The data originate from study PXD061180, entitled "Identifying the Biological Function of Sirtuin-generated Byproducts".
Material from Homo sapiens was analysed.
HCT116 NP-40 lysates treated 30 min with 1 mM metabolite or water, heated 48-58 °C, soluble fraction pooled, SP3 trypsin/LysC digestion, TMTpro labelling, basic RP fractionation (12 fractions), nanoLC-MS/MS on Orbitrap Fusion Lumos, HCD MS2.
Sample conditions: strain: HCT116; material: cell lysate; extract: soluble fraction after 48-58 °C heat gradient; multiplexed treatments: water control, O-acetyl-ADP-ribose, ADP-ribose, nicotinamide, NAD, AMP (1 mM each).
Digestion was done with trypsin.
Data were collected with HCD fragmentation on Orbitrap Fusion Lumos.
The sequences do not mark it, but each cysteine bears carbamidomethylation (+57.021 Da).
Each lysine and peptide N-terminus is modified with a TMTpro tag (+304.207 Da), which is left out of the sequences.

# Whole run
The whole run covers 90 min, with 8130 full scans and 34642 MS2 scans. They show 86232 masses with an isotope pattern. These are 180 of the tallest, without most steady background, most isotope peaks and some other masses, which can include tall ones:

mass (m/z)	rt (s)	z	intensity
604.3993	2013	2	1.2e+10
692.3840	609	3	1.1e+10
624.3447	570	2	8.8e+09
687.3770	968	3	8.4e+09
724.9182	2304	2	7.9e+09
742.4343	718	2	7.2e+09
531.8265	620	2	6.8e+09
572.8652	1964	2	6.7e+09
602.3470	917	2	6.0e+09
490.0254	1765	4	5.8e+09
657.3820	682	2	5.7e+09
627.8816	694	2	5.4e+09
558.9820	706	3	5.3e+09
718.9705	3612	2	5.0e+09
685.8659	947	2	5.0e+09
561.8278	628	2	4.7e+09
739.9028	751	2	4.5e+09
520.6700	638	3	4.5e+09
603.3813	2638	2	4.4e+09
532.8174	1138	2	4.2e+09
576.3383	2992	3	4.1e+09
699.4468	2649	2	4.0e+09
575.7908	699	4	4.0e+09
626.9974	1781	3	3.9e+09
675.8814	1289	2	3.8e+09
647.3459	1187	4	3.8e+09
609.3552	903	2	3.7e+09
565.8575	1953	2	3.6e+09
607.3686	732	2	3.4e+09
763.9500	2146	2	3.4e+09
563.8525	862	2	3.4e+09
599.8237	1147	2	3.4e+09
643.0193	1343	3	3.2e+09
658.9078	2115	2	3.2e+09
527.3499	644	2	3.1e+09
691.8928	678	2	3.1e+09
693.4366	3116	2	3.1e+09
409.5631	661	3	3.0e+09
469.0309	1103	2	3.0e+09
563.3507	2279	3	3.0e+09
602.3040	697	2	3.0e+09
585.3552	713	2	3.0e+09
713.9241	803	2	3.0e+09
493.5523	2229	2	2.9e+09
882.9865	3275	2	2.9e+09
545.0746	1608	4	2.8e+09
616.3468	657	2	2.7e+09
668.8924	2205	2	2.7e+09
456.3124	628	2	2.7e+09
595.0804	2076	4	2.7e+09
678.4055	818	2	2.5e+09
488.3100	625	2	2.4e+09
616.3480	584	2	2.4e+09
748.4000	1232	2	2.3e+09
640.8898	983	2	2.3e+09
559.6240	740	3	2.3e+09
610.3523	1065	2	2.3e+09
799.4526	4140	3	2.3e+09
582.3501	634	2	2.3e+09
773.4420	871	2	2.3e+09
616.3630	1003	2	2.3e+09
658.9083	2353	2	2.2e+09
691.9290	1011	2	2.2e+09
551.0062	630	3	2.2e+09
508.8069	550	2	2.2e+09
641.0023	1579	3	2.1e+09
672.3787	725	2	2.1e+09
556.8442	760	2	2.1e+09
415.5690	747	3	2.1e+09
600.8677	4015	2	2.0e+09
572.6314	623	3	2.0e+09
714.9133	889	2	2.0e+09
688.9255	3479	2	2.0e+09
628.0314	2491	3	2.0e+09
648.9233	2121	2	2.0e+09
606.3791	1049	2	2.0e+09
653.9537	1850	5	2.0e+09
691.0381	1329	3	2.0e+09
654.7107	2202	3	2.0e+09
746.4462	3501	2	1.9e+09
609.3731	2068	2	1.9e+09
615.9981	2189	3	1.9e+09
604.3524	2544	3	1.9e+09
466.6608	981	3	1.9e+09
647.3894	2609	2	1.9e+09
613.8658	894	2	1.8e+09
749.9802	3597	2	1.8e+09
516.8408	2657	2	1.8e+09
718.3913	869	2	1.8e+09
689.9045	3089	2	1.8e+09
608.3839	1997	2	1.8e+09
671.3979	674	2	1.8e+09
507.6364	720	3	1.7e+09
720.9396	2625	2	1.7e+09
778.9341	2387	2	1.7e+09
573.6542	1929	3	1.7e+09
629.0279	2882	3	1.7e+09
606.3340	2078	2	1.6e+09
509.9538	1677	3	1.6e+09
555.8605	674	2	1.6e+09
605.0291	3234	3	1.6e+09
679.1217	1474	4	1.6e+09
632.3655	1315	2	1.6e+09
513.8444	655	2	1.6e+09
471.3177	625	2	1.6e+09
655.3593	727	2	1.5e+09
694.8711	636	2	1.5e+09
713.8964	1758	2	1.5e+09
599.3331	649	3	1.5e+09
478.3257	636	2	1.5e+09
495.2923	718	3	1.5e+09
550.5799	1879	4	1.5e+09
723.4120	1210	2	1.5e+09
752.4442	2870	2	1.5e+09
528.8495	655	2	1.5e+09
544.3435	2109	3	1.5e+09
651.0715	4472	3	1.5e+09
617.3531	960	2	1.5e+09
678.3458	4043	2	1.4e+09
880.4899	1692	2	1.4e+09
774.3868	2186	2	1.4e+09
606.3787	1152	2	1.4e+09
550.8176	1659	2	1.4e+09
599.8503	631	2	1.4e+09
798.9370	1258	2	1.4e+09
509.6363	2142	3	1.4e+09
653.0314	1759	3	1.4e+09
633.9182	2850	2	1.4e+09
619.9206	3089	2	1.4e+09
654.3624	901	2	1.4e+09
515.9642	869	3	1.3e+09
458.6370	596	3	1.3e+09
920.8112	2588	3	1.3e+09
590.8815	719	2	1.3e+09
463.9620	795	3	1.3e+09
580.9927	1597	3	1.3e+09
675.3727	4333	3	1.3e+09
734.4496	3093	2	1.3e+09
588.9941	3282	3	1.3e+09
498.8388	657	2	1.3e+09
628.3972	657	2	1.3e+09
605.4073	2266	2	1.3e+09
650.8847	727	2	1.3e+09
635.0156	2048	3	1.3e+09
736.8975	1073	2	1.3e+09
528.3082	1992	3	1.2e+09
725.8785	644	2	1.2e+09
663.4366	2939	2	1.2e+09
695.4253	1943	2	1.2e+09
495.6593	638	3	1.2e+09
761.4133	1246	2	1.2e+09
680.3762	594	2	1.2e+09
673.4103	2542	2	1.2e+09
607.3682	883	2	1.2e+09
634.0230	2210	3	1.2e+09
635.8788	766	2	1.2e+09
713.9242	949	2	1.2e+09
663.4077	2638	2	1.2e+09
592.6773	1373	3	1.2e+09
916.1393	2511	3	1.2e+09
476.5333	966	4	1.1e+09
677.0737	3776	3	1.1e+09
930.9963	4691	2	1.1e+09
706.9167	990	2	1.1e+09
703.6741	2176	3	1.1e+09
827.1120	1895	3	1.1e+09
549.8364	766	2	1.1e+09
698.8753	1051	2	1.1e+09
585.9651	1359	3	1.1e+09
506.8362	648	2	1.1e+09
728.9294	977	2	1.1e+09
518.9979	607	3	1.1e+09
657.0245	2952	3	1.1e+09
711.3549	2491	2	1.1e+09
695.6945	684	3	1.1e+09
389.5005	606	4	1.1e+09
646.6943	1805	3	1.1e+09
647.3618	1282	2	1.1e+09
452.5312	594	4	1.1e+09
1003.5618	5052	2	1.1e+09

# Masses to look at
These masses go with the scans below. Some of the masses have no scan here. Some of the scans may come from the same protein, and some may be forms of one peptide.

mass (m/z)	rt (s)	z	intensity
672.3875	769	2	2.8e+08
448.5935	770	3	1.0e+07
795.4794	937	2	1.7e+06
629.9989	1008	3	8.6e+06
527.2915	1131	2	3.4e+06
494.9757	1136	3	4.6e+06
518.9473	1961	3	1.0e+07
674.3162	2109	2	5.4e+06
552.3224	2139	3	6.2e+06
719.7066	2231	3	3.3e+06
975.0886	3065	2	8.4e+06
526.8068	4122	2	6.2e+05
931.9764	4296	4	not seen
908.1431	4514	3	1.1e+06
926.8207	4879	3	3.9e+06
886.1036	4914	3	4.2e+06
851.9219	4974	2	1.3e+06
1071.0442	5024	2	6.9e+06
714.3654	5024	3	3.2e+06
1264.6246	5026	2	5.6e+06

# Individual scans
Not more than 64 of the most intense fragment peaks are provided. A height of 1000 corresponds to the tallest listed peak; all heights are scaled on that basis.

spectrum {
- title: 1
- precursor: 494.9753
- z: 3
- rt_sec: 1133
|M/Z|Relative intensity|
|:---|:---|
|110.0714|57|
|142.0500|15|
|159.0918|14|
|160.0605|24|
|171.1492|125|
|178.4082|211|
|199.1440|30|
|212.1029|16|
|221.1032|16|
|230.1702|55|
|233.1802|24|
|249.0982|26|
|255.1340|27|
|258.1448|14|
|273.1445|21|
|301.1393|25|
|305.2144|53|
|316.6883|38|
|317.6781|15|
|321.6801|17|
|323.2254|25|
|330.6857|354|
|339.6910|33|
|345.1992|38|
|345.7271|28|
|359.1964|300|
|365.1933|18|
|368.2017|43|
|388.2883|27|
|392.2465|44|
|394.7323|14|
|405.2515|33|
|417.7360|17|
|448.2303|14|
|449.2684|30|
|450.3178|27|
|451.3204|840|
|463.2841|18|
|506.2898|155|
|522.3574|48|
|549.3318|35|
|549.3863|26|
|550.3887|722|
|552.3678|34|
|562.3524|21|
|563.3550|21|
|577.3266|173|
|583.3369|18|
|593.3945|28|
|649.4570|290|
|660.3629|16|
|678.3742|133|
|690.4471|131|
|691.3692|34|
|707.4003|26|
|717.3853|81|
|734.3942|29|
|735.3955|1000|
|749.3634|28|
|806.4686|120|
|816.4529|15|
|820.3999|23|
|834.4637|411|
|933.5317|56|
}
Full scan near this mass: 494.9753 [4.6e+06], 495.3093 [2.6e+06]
Interpreted peaks: 171.1492 (int. VV-CO); 199.1440 (int. VV); 258.1448 (int. TGV); 305.2144 (whole tag); 392.2465 (b1); 449.2684 (b2); 451.3204 (y1); 506.2898 (b3); 549.3318 (a4); 550.3887 (y2); 577.3266 (b4); 649.4570 (y3); 660.3629 (b5-H2O); 678.3742 (b5); 707.4003 (a6); 717.3853 (b6-H2O); 735.3955 (b6); 806.4686 (a7); 816.4529 (b7-H2O); 834.4637 (b7); 933.5317 (b8)
Peptide candidates: {"SGGATGVVVK": "99%"}

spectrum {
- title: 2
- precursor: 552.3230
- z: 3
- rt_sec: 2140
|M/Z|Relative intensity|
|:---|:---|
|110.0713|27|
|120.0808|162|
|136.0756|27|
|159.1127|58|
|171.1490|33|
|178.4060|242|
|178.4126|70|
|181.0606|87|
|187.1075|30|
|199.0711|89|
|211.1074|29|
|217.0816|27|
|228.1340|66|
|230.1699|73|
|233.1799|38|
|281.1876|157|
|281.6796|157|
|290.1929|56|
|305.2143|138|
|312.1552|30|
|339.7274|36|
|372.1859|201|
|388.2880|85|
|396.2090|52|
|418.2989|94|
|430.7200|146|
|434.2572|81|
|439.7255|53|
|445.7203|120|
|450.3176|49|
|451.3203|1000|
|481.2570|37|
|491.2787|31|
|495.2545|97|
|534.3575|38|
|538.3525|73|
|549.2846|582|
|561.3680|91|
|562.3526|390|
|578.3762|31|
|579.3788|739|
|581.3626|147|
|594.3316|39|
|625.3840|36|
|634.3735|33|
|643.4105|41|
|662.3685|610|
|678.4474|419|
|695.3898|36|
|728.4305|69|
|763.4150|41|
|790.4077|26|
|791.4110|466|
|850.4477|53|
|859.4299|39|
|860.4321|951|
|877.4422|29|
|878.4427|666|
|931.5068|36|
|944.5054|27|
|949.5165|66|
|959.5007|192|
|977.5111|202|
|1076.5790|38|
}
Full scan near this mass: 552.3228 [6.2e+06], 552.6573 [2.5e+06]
Interpreted peaks: 159.1127 (int. SV-CO); 187.1075 (int. SV); 199.0711 (int. ES-H2O); 217.0816 (int. ES); 228.1340 (int. VQ); 281.6796 (y2-NH3(2+)); 290.1929 (y2(2+)); 305.2143 (whole tag); 339.7274 (y3(2+)); 434.2572 (b1); 451.3203 (y1); 549.2846 (b2); 561.3680 (y2-H2O); 562.3526 (y2-NH3); 579.3788 (y2); 634.3735 (a3); 662.3685 (b3); 678.4474 (y3); 763.4150 (a4); 791.4110 (b4); 850.4477 (a5); 860.4321 (b5-H2O); 878.4427 (b5); 949.5165 (a6); 959.5007 (b6-H2O); 977.5111 (b6); 1076.5790 (b7)
Peptide candidates: {"EDLESVVQK": "99%"}

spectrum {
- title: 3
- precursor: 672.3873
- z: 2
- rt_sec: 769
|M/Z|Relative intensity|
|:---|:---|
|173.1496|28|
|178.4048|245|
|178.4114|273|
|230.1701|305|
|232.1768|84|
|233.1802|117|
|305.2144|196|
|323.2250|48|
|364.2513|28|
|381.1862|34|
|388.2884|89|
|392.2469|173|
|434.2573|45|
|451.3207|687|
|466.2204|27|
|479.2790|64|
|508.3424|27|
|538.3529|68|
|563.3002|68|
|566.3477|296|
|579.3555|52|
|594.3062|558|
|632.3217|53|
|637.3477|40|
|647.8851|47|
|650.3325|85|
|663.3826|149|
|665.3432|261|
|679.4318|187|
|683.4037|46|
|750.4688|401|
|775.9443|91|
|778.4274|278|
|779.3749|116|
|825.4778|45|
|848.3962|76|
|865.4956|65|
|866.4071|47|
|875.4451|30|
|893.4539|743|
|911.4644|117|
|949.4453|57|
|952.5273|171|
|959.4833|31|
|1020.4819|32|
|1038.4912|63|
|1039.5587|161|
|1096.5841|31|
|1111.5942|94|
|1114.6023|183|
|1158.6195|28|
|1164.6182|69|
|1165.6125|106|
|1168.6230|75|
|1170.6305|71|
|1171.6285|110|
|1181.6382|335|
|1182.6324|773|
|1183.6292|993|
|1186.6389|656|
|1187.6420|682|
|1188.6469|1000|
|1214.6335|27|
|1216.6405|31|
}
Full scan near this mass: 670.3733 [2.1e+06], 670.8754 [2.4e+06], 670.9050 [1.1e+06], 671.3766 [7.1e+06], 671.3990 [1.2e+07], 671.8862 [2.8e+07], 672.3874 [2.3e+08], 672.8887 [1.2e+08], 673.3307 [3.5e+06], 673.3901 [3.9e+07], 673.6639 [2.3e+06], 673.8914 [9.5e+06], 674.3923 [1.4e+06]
Interpreted peaks: 305.2144 (whole tag); 364.2513 (a1); 392.2469 (b1); 451.3207 (y1); 479.2790 (b2); 566.3477 (y2); 594.3062 (b3); 637.3477 (a4); 663.3826 (precursor-H2O(2+)); 665.3432 (b4); 679.4318 (y3); 750.4688 (y4); 778.4274 (b5); 865.4956 (y5); 875.4451 (b6-H2O); 893.4539 (b6); 952.5273 (y6)
Peptide candidates: {"SSDALDK": "99%"}

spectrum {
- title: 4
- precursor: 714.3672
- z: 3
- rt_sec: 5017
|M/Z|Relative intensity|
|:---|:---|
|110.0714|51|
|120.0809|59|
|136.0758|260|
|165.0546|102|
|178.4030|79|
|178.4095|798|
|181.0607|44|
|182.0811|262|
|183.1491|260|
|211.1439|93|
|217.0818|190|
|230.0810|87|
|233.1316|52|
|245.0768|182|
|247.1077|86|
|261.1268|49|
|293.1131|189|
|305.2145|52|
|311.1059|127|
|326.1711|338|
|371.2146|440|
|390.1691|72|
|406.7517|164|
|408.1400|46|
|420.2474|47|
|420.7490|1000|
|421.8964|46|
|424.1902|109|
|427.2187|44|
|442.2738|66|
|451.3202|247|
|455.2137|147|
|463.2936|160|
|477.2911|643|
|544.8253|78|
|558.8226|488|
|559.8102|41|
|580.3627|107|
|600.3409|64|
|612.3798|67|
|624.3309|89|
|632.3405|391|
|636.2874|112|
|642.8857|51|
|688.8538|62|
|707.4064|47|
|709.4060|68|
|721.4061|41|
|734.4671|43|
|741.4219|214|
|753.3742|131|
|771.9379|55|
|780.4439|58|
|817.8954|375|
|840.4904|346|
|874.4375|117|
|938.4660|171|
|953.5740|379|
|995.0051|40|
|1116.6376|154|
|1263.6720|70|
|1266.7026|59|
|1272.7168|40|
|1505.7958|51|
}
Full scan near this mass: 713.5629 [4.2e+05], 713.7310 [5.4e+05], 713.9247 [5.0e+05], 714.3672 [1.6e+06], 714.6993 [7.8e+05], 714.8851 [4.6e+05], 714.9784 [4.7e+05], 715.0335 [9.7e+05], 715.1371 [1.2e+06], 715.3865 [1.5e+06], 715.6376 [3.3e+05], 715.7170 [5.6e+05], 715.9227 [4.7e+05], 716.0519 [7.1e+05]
Interpreted peaks: 110.0714 (immonium H); 136.0758 (immonium Y); 182.0811 (y1); 183.1491 (int. PI-CO); 211.1439 (int. PI); 217.0818 (int. DE-CO); 233.1316 (int. M(+15.99)I-CO); 245.0768 (int. DE); 261.1268 (int. M(+15.99)I); 293.1131 (y2-H2O); 305.2145 (whole tag); 311.1059 (int. YM(+15.99)); 326.1711 (int. PID); 371.2146 (b4(2+)); 390.1691 (int. M(+15.99)IE); 408.1400 (y3-H2O); 420.7490 (b5(2+)); 424.1902 (int. IYM(+15.99)); 442.2738 (b1); 455.2137 (int. EPID); 477.2911 (b6(2+)); 558.8226 (b7(2+)); 612.3798 (b3); 632.3405 (b8(2+)); 636.2874 (y5); 741.4219 (b4); 840.4904 (b5); 953.5740 (b6); 1116.6376 (b7); 1263.6720 (b8); 1505.7958 (b10)
Peptide candidates: {"HGLEVIYM(+15.99)IEPIDEY": "99%"}

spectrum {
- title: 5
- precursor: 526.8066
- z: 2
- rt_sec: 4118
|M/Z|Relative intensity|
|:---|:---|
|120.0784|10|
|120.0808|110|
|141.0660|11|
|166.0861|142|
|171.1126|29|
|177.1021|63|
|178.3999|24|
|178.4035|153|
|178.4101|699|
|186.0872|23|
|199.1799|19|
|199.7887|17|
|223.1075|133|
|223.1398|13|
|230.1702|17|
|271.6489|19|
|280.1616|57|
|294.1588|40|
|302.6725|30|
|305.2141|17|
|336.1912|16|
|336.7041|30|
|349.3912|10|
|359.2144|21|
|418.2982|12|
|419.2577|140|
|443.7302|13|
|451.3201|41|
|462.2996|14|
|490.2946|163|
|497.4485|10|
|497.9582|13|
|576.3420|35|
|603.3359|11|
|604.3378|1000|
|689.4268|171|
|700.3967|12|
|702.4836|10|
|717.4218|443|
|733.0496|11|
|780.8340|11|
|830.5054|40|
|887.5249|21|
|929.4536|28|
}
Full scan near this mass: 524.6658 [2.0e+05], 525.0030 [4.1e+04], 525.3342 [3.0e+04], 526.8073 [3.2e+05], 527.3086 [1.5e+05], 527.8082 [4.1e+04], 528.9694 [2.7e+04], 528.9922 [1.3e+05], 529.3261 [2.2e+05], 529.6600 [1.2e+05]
Interpreted peaks: 120.0808 (immonium F); 166.0861 (y1); 171.1126 (int. LG); 186.0872 (int. AN); 223.1075 (y2); 305.2141 (whole tag); 336.1912 (y3); 419.2577 (b1); 462.2996 (a2); 490.2946 (b2); 576.3420 (a3); 604.3378 (b3); 689.4268 (a4); 700.3967 (b4-NH3); 717.4218 (b4); 830.5054 (b5); 887.5249 (b6)
Peptide candidates: {"NANILGF": "99%"}

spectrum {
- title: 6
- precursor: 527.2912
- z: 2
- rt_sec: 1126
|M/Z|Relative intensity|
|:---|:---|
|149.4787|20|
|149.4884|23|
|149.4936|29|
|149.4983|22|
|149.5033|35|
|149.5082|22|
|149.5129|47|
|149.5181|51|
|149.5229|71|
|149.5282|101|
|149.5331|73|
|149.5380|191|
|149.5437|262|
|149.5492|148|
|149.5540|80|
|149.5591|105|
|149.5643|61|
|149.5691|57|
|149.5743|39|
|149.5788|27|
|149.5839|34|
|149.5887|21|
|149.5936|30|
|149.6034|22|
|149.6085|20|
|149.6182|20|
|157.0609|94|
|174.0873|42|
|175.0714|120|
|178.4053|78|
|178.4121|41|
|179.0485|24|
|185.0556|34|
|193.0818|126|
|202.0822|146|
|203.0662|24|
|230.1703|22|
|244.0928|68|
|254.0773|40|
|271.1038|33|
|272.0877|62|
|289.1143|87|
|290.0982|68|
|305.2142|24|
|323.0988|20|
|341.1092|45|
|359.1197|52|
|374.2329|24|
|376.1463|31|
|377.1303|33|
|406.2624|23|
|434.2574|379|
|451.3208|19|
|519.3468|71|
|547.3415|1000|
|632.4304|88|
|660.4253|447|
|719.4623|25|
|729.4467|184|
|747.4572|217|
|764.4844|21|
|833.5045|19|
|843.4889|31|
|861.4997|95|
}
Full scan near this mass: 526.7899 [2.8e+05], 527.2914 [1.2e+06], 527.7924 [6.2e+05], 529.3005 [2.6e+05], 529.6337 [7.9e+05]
Interpreted peaks: 174.0873 (int. SN-CO); 175.0714 (y2-H2O); 193.0818 (y2); 202.0822 (int. SN); 289.1143 (y3-H2O); 290.0982 (y3-NH3); 305.2142 (whole tag); 376.1463 (y4-H2O); 377.1303 (y4-NH3); 406.2624 (a1); 434.2574 (b1); 519.3468 (a2); 547.3415 (b2); 632.4304 (a3); 660.4253 (b3); 719.4623 (a4); 729.4467 (b4-H2O); 747.4572 (b4); 833.5045 (a5); 843.4889 (b5-H2O); 861.4997 (b5)
Peptide candidates: {"ELISNSS": "95%"}

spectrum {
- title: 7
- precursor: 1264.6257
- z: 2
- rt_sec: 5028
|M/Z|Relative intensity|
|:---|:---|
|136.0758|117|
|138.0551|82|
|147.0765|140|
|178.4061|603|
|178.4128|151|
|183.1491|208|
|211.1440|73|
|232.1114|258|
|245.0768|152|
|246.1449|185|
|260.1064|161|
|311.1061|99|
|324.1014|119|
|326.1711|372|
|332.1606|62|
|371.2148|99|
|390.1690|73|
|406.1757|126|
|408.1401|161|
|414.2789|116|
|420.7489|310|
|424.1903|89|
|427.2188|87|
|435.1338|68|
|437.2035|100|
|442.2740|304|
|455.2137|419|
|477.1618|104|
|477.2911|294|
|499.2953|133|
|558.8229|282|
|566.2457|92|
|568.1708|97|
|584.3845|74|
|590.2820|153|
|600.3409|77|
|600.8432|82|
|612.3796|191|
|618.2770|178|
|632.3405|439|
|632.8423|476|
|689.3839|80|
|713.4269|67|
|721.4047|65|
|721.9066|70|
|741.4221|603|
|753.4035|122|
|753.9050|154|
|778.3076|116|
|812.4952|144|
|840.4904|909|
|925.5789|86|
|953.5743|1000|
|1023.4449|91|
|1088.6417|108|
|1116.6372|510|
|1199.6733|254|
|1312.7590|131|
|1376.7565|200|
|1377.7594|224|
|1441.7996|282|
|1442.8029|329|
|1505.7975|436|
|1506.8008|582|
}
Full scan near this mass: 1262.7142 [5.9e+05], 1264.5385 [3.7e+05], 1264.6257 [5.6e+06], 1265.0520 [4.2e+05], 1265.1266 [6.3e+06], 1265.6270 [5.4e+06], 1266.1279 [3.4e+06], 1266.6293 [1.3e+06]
Against scan 4, the neutral mass is about 387.16 Da heavier. The two peak together, so the shorter may have broken off the longer in the ion source. Recurring here: scan 4's b1, b3, b4, b5, b6, b7 and b10. Moved by the same mass: that scan's y5 to 1023.4449 (y8 here).
Interpreted peaks: 136.0758 (immonium Y); 147.0765 (y1); 246.1449 (y2); 326.1711 (int. PID); 390.1690 (int. M(+15.99)IE); 406.1757 (y3); 408.1401 (int. DEY); 414.2789 (a1); 424.1903 (int. IYM(+15.99)); 442.2740 (b1); 455.2137 (int. EPID); 499.2953 (b2); 568.1708 (int. DEYC); 584.3845 (a3); 612.3796 (b3); 618.2770 (int. PIDEY); 713.4269 (a4); 741.4221 (b4); 753.4035 (b10(2+)); 753.9050 (b10(2+) M+1); 778.3076 (int. PIDEYC); 812.4952 (a5); 840.4904 (b5); 925.5789 (a6); 953.5743 (b6); 1023.4449 (y8); 1088.6417 (a7); 1116.6372 (b7); 1199.6733 (b8-CH4SO); 1312.7590 (b9-CH4SO); 1376.7565 (b9); 1377.7594 (b9 M+1); 1441.7996 (b10-CH4SO); 1442.8029 (b10-CH4SO M+1); 1505.7975 (b10); 1506.8008 (b10 M+1)
Peptide candidates: {"HGLEVIYM(+15.99)IEPIDEYCVQ": "99%"}

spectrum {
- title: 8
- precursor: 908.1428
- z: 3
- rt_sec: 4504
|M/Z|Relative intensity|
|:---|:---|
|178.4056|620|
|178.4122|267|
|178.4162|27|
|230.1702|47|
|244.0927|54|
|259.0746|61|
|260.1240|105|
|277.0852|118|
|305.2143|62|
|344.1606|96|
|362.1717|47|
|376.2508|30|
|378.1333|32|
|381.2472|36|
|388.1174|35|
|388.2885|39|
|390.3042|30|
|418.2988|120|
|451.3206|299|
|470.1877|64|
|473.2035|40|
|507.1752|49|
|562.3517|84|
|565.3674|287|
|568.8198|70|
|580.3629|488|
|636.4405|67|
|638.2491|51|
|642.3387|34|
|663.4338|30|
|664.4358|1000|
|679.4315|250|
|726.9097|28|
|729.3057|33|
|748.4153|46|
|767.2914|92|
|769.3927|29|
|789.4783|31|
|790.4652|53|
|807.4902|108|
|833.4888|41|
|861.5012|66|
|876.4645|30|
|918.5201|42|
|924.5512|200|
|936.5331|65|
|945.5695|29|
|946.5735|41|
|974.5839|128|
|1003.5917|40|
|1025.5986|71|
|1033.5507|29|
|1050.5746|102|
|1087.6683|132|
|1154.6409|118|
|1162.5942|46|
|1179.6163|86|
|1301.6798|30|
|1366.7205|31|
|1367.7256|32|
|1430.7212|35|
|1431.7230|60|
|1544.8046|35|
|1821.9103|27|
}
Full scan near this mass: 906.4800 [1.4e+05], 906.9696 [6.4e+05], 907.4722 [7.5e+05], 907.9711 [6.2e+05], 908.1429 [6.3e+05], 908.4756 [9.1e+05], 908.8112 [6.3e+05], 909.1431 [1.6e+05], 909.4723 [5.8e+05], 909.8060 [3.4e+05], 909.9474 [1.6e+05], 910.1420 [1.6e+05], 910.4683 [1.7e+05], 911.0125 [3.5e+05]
Interpreted peaks: 244.0927 (int. EN); 259.0746 (int. EM(+15.99)-H2O); 277.0852 (int. EM(+15.99)); 305.2143 (whole tag); 344.1606 (int. PYT-H2O); 362.1717 (int. PYT); 378.1333 (int. TEM(+15.99)); 390.3042 (a1); 418.2988 (b1); 451.3206 (y1); 507.1752 (int. TEM(+15.99)E); 562.3517 (y2-H2O); 565.3674 (b2); 580.3629 (y2); 636.4405 (a3); 638.2491 (int. PYTEM(+15.99)); 664.4358 (b3); 679.4315 (y3); 767.2914 (int. PYTEM(+15.99)E); 789.4783 (y4-H2O); 790.4652 (y4-NH3); 807.4902 (y4); 918.5201 (y5-H2O); 924.5512 (b5); 936.5331 (y5); 1025.5986 (b6); 1033.5507 (y6-NH3); 1050.5746 (y6); 1154.6409 (b7); 1162.5942 (y7-NH3); 1179.6163 (y7); 1301.6798 (b8); 1366.7205 (b9-CH4SO); 1367.7256 (b9-CH4SO M+1); 1430.7212 (b9); 1431.7230 (b9 M+1)
Peptide candidates: {"LFVPYTEM(+15.99)EIENEQVEK": "99%"}

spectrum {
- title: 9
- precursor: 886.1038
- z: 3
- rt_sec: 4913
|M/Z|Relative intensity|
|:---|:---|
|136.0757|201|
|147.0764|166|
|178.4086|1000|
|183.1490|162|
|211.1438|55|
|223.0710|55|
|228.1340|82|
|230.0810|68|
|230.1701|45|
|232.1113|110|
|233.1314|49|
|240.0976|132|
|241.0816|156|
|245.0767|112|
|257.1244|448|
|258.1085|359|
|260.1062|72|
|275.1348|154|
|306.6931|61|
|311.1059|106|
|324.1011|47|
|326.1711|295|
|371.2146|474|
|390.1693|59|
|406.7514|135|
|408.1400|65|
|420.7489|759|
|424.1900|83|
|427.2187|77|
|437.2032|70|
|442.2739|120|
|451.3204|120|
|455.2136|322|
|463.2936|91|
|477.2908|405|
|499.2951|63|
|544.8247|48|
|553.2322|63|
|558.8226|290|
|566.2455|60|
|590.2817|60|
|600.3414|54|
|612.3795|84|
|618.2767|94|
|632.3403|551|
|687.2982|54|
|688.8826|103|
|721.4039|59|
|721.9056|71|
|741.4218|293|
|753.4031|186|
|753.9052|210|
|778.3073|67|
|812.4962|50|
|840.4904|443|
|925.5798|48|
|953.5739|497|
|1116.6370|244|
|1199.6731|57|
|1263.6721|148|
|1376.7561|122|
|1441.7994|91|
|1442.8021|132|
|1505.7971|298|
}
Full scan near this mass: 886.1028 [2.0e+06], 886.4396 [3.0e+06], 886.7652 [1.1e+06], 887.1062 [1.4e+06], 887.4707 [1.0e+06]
Compared with scan 7, this peptide measures about 128.05 Da heavier. Recurring here: scan 7's b4, b5, b6, b7, b9, b10, b10(2+) and y1.
Interpreted peaks: 136.0757 (immonium Y); 147.0764 (y1); 183.1490 (int. PI-CO); 211.1438 (int. PI); 228.1340 (int. VQ); 232.1113 (int. CV-CO); 245.0767 (int. DE); 257.1244 (y2-H2O); 258.1085 (y2-NH3); 260.1062 (int. CV); 275.1348 (y2); 306.6931 (b3(2+)); 311.1059 (int. YM(+15.99)); 324.1011 (int. YC); 326.1711 (int. PID); 371.2146 (b4(2+)); 390.1693 (int. M(+15.99)IE); 408.1400 (int. DEY); 420.7489 (b5(2+)); 424.1900 (int. IYM(+15.99)); 442.2739 (b1); 455.2136 (int. EPID); 477.2908 (b6(2+)); 499.2951 (b2); 553.2322 (int. YM(+15.99)IE); 558.8226 (b7(2+)); 612.3795 (b3); 618.2767 (int. PIDEY); 632.3403 (b8(2+)); 688.8826 (b9(2+)); 741.4218 (b4); 753.4031 (b10(2+)); 753.9052 (b10(2+) M+1); 778.3073 (int. PIDEYC); 812.4962 (a5); 840.4904 (b5); 925.5798 (a6); 953.5739 (b6); 1116.6370 (b7); 1199.6731 (b8-CH4SO); 1263.6721 (b8); 1376.7561 (b9); 1441.7994 (b10-CH4SO); 1442.8021 (b10-CH4SO M+1); 1505.7971 (b10)
Peptide candidates: {"HGLEVIYM(+15.99)IEPIDEYCVQQ": "99%"}

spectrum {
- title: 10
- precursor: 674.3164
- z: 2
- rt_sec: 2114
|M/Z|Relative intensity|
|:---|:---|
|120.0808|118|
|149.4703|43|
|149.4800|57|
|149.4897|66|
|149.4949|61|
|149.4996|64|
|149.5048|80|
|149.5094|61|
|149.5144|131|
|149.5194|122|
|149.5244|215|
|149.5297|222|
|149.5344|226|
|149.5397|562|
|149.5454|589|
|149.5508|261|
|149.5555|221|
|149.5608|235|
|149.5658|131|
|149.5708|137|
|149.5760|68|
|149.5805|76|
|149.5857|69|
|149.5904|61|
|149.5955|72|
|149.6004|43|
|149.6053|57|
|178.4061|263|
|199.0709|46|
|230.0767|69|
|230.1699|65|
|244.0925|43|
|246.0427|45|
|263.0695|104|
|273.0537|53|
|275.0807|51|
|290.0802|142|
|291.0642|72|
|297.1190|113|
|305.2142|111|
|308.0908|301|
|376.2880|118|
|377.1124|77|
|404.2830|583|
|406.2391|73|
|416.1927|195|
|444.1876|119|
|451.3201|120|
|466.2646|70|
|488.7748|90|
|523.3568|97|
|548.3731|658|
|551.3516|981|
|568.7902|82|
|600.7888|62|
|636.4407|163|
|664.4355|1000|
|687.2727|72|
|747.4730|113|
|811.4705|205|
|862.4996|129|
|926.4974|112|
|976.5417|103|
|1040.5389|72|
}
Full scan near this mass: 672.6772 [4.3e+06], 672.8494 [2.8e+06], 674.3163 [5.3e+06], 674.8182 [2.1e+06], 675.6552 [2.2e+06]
Interpreted peaks: 120.0808 (immonium F); 290.0802 (y2-H2O); 305.2142 (whole tag); 308.0908 (y2); 376.2880 (a1); 377.1124 (int. M(+15.99)DN); 404.2830 (b1); 523.3568 (a2); 551.3516 (b2); 636.4407 (a3); 664.4355 (b3); 747.4730 (b4-CH4SO); 811.4705 (b4); 862.4996 (b5-CH4SO); 926.4974 (b5); 976.5417 (b6-CH4SO); 1040.5389 (b6)
Peptide candidates: {"VFIM(+15.99)DNCE": "99%"}

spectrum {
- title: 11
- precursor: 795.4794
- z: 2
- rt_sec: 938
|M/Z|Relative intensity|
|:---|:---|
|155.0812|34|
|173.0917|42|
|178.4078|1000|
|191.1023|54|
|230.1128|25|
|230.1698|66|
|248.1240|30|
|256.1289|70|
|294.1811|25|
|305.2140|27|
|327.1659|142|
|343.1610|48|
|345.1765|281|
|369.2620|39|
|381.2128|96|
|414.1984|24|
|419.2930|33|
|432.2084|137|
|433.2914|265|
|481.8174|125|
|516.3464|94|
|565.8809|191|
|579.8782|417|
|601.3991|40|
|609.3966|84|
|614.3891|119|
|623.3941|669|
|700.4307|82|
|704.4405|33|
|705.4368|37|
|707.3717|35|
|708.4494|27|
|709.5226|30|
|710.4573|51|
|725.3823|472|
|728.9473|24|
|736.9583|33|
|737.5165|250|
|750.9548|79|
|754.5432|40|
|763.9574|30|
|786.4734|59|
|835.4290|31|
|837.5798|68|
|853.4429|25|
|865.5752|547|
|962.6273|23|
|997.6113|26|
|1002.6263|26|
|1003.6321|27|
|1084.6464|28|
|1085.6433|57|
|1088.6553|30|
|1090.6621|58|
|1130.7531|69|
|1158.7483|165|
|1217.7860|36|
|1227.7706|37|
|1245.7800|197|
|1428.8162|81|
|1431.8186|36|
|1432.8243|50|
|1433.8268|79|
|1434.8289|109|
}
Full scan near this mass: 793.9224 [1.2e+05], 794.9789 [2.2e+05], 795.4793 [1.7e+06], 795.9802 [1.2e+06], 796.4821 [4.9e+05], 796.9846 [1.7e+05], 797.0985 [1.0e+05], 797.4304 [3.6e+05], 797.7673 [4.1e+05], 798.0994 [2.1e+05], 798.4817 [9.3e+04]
Interpreted peaks: 155.0812 (int. PG); 173.0917 (y2-H2O); 191.1023 (y2); 230.1128 (y3-H2O); 248.1240 (y3); 256.1289 (int. PGT); 294.1811 (int. PPV); 305.2140 (whole tag); 327.1659 (y4-H2O); 343.1610 (int. SPGT); 345.1765 (y4); 381.2128 (int. PPVS); 414.1984 (y5-H2O); 432.2084 (y5); 579.8782 (b5(2+)); 614.3891 (b6-H2O(2+)); 623.3941 (b6(2+)); 700.4307 (b8(2+)); 707.3717 (y8-H2O); 709.5226 (a1); 725.3823 (y8); 737.5165 (b1); 750.9548 (b9(2+)); 786.4734 (precursor-H2O(2+)); 835.4290 (y9-H2O); 837.5798 (a2); 853.4429 (y9); 865.5752 (b2); 962.6273 (b3); 1130.7531 (a5); 1158.7483 (b5); 1217.7860 (a6); 1227.7706 (b6-H2O); 1245.7800 (b6)
Peptide candidates: {"KQPPVSPGTA": "99%"}

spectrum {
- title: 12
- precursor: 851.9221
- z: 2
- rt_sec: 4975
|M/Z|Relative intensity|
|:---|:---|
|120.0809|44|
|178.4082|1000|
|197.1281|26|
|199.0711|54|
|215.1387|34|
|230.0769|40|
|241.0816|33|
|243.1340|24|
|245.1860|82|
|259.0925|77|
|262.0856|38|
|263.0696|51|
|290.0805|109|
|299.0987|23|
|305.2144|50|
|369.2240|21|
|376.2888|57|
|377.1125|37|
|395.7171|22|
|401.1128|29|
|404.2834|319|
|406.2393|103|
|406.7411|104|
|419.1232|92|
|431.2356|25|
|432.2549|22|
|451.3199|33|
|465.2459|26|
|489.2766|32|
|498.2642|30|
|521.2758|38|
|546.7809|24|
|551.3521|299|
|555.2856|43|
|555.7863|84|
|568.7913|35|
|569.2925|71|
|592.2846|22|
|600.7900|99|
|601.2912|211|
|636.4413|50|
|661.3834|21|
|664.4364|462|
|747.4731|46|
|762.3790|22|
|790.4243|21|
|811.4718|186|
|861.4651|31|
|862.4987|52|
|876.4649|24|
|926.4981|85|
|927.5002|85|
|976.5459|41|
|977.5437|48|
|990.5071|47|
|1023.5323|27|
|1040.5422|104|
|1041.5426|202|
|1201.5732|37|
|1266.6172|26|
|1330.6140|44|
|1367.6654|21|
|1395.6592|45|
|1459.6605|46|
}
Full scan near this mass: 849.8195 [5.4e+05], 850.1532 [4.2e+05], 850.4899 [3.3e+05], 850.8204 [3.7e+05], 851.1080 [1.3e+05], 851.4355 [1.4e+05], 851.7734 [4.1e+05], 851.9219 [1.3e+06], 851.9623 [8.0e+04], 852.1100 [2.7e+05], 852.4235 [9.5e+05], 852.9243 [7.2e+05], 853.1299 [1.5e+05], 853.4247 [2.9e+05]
Relative to scan 10, this peptide measures about 355.21 Da heavier. Recurring here: that scan's b1, b2, b3, b4, b5 and b6.
Interpreted peaks: 120.0809 (immonium F); 245.1860 (y2); 305.2144 (whole tag); 376.2888 (a1); 377.1125 (int. M(+15.99)DN); 401.1128 (int. CEE-H2O); 404.2834 (b1); 419.1232 (int. CEE); 551.3521 (b2); 636.4413 (a3); 664.4364 (b3); 747.4731 (b4-CH4SO); 811.4718 (b4); 862.4987 (b5-CH4SO); 926.4981 (b5); 927.5002 (b5 M+1); 976.5459 (b6-CH4SO); 977.5437 (b6-CH4SO M+1); 1040.5422 (b6)
Peptide candidates: {"VFIM(+15.99)DNCEELI": "99%"}

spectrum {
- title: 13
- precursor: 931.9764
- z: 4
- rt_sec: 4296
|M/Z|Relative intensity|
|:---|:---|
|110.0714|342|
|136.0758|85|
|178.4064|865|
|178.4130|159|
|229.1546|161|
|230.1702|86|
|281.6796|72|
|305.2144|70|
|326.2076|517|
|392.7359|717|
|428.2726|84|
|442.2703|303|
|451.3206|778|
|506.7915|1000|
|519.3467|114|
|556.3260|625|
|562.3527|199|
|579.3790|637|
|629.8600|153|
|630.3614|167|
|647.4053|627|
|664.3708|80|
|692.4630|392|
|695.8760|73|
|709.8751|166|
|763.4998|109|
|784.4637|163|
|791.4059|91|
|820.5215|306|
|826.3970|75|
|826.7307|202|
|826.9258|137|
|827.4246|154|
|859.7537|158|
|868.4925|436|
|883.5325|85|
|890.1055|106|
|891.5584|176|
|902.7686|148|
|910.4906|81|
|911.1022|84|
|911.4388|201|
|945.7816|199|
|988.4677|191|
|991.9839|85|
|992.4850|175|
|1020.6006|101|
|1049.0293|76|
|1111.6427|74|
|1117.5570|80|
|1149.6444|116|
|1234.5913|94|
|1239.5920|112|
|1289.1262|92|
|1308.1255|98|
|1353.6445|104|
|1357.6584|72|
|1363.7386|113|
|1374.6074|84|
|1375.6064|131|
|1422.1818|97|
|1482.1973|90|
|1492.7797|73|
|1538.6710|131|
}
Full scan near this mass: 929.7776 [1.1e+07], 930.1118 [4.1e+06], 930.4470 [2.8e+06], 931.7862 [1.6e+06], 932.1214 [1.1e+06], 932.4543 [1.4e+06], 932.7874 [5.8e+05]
Interpreted peaks: 110.0714 (immonium H); 136.0758 (immonium Y); 281.6796 (y2-NH3(2+)); 305.2144 (whole tag); 392.7359 (b4(2+)); 442.2703 (b5(2+)); 451.3206 (y1); 506.7915 (b6(2+)); 519.3467 (b2); 556.3260 (b7(2+)); 562.3527 (y2-NH3); 579.3790 (y2); 629.8600 (b8(2+)); 630.3614 (b8(2+) M+1); 647.4053 (b3); 692.4630 (y3); 709.8751 (b9(2+)); 763.4998 (y4); 784.4637 (b4); 791.4059 (b10(2+)); 820.5215 (y5); 826.3970 (b18(3+)); 826.7307 (b18(3+) M+1); 826.9258 (b11(2+)); 827.4246 (b11(2+) M+1); 883.5325 (b5); 891.5584 (y6); 991.9839 (b14(2+)); 992.4850 (b14(2+) M+1); 1020.6006 (y7); 1111.6427 (b7); 1149.6444 (y8); 1363.7386 (y10); 1492.7797 (y11)
Peptide candidates: {"TIQHVEVFCYASQDLHEDVEEAGALQK": "99%"}

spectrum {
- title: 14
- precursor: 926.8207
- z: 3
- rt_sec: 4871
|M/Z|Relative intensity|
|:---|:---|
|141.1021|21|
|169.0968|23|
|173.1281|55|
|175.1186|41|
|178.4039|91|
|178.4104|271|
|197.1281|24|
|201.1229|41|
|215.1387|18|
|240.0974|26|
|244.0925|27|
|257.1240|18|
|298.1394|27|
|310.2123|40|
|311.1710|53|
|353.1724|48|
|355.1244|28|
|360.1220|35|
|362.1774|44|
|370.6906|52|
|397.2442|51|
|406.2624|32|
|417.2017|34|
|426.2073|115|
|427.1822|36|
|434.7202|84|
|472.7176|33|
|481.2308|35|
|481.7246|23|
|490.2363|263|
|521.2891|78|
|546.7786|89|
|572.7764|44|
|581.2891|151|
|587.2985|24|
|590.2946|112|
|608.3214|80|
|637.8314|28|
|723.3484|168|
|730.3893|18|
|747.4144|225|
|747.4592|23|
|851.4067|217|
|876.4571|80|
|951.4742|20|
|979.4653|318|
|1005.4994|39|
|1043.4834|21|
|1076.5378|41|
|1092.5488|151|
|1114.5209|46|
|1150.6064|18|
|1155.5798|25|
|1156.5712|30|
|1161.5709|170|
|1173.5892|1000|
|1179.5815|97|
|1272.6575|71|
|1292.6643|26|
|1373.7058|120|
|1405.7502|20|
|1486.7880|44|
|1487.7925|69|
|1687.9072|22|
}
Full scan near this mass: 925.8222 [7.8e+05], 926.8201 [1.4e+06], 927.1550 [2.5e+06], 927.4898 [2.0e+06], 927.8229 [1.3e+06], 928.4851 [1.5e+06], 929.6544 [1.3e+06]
Interpreted peaks: 141.1021 (int. PA-CO); 169.0968 (int. PA); 173.1281 (int. IS-CO); 175.1186 (y1); 197.1281 (int. VP); 201.1229 (int. IS); 215.1387 (int. LT); 244.0925 (int. DQ); 257.1240 (int. QQ); 298.1394 (int. PAE); 406.2624 (b1); 427.1822 (int. PAEE); 521.2891 (b2); 587.2985 (y11(2+)); 608.3214 (b3); 723.3484 (b4); 730.3893 (y7-NH3); 747.4144 (y7); 851.4067 (b5); 876.4571 (y8); 951.4742 (a6); 979.4653 (b6); 1005.4994 (y9); 1076.5378 (y10); 1092.5488 (b7); 1155.5798 (y11-H2O); 1156.5712 (y11-NH3); 1161.5709 (b8-H2O); 1173.5892 (y11); 1179.5815 (b8); 1272.6575 (y12); 1292.6643 (b9); 1373.7058 (y13); 1405.7502 (b10); 1486.7880 (y14); 1487.7925 (y14 M+1)
Peptide candidates: {"TDSDQQISILTVPAEEPGTFAVR": "99%"}

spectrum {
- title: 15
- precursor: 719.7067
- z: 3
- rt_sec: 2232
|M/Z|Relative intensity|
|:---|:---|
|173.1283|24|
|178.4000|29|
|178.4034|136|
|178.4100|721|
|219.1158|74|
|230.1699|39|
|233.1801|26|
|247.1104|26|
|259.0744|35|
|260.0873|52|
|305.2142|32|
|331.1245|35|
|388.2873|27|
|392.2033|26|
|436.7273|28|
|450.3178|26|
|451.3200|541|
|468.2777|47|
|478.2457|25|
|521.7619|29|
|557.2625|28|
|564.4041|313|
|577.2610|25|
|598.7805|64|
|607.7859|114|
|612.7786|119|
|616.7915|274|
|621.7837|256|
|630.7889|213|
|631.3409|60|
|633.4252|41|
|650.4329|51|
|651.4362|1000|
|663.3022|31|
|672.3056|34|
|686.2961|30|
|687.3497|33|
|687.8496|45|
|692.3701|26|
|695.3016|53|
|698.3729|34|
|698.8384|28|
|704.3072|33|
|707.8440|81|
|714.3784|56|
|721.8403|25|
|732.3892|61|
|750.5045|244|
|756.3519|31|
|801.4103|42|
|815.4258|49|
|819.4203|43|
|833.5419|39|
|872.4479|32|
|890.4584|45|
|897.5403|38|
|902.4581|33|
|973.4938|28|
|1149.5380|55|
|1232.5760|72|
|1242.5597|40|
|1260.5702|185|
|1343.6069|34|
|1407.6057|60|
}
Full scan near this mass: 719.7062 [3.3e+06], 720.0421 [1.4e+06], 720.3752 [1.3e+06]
Interpreted peaks: nothing assigned
Peptide candidates: no reliable match

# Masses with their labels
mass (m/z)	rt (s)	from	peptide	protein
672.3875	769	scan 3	SSDALDK	HSP90AA1 (or a close relative)
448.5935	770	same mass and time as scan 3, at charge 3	SSDALDK	HSP90AA1 (or a close relative)
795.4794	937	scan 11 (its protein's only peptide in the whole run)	KQPPVSPGTA	HMGA1 (rests on one peptide)
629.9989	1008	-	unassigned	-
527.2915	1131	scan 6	ELISNSS	HSP90AA1 (or a close relative)
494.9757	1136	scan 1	SGGATGVVVK	RMC1
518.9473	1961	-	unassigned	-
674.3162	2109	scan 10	VFIM(+15.99)DNCE	HSP90AA1
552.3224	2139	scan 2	EDLESVVQK	CHM
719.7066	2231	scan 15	unassigned	-
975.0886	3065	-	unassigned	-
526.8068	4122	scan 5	NANILGF	RMC1
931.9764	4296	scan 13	TIQHVEVFCYASQDLHEDVEEAGALQK	CHM
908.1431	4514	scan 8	LFVPYTEM(+15.99)EIENEQVEK	CHM
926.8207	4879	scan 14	TDSDQQISILTVPAEEPGTFAVR	CHM
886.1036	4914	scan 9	HGLEVIYM(+15.99)IEPIDEYCVQQ	HSP90AA1
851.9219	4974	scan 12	VFIM(+15.99)DNCEELI	HSP90AA1
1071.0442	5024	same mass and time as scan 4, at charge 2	HGLEVIYM(+15.99)IEPIDEY	HSP90AA1
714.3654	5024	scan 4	HGLEVIYM(+15.99)IEPIDEY	HSP90AA1
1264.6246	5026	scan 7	HGLEVIYM(+15.99)IEPIDEYCVQ	HSP90AA1

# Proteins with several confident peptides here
- Scans 1 and 5: 2 peptides of Regulator of MON1-CCZ1 complex (RMC1, Q96DM3). These scans cover residues 40-49 and 110-116 of its 657 residues.
- Scans 2, 8, 13 and 14: 4 peptides of Rab proteins geranylgeranyltransferase component A 1 (CHM, P24386). These scans cover residues 94-120, 466-488 and 518-543 of its 653 residues.
- Scans 3, 4, 6, 7, 9, 10 and 12: 7 peptides of Heat shock protein HSP 90-alpha (HSP90AA1, P07900). These scans cover residues 47-58, 368-378 and 514-532 of its 732 residues. 2 of the peptides could also come from a close relative.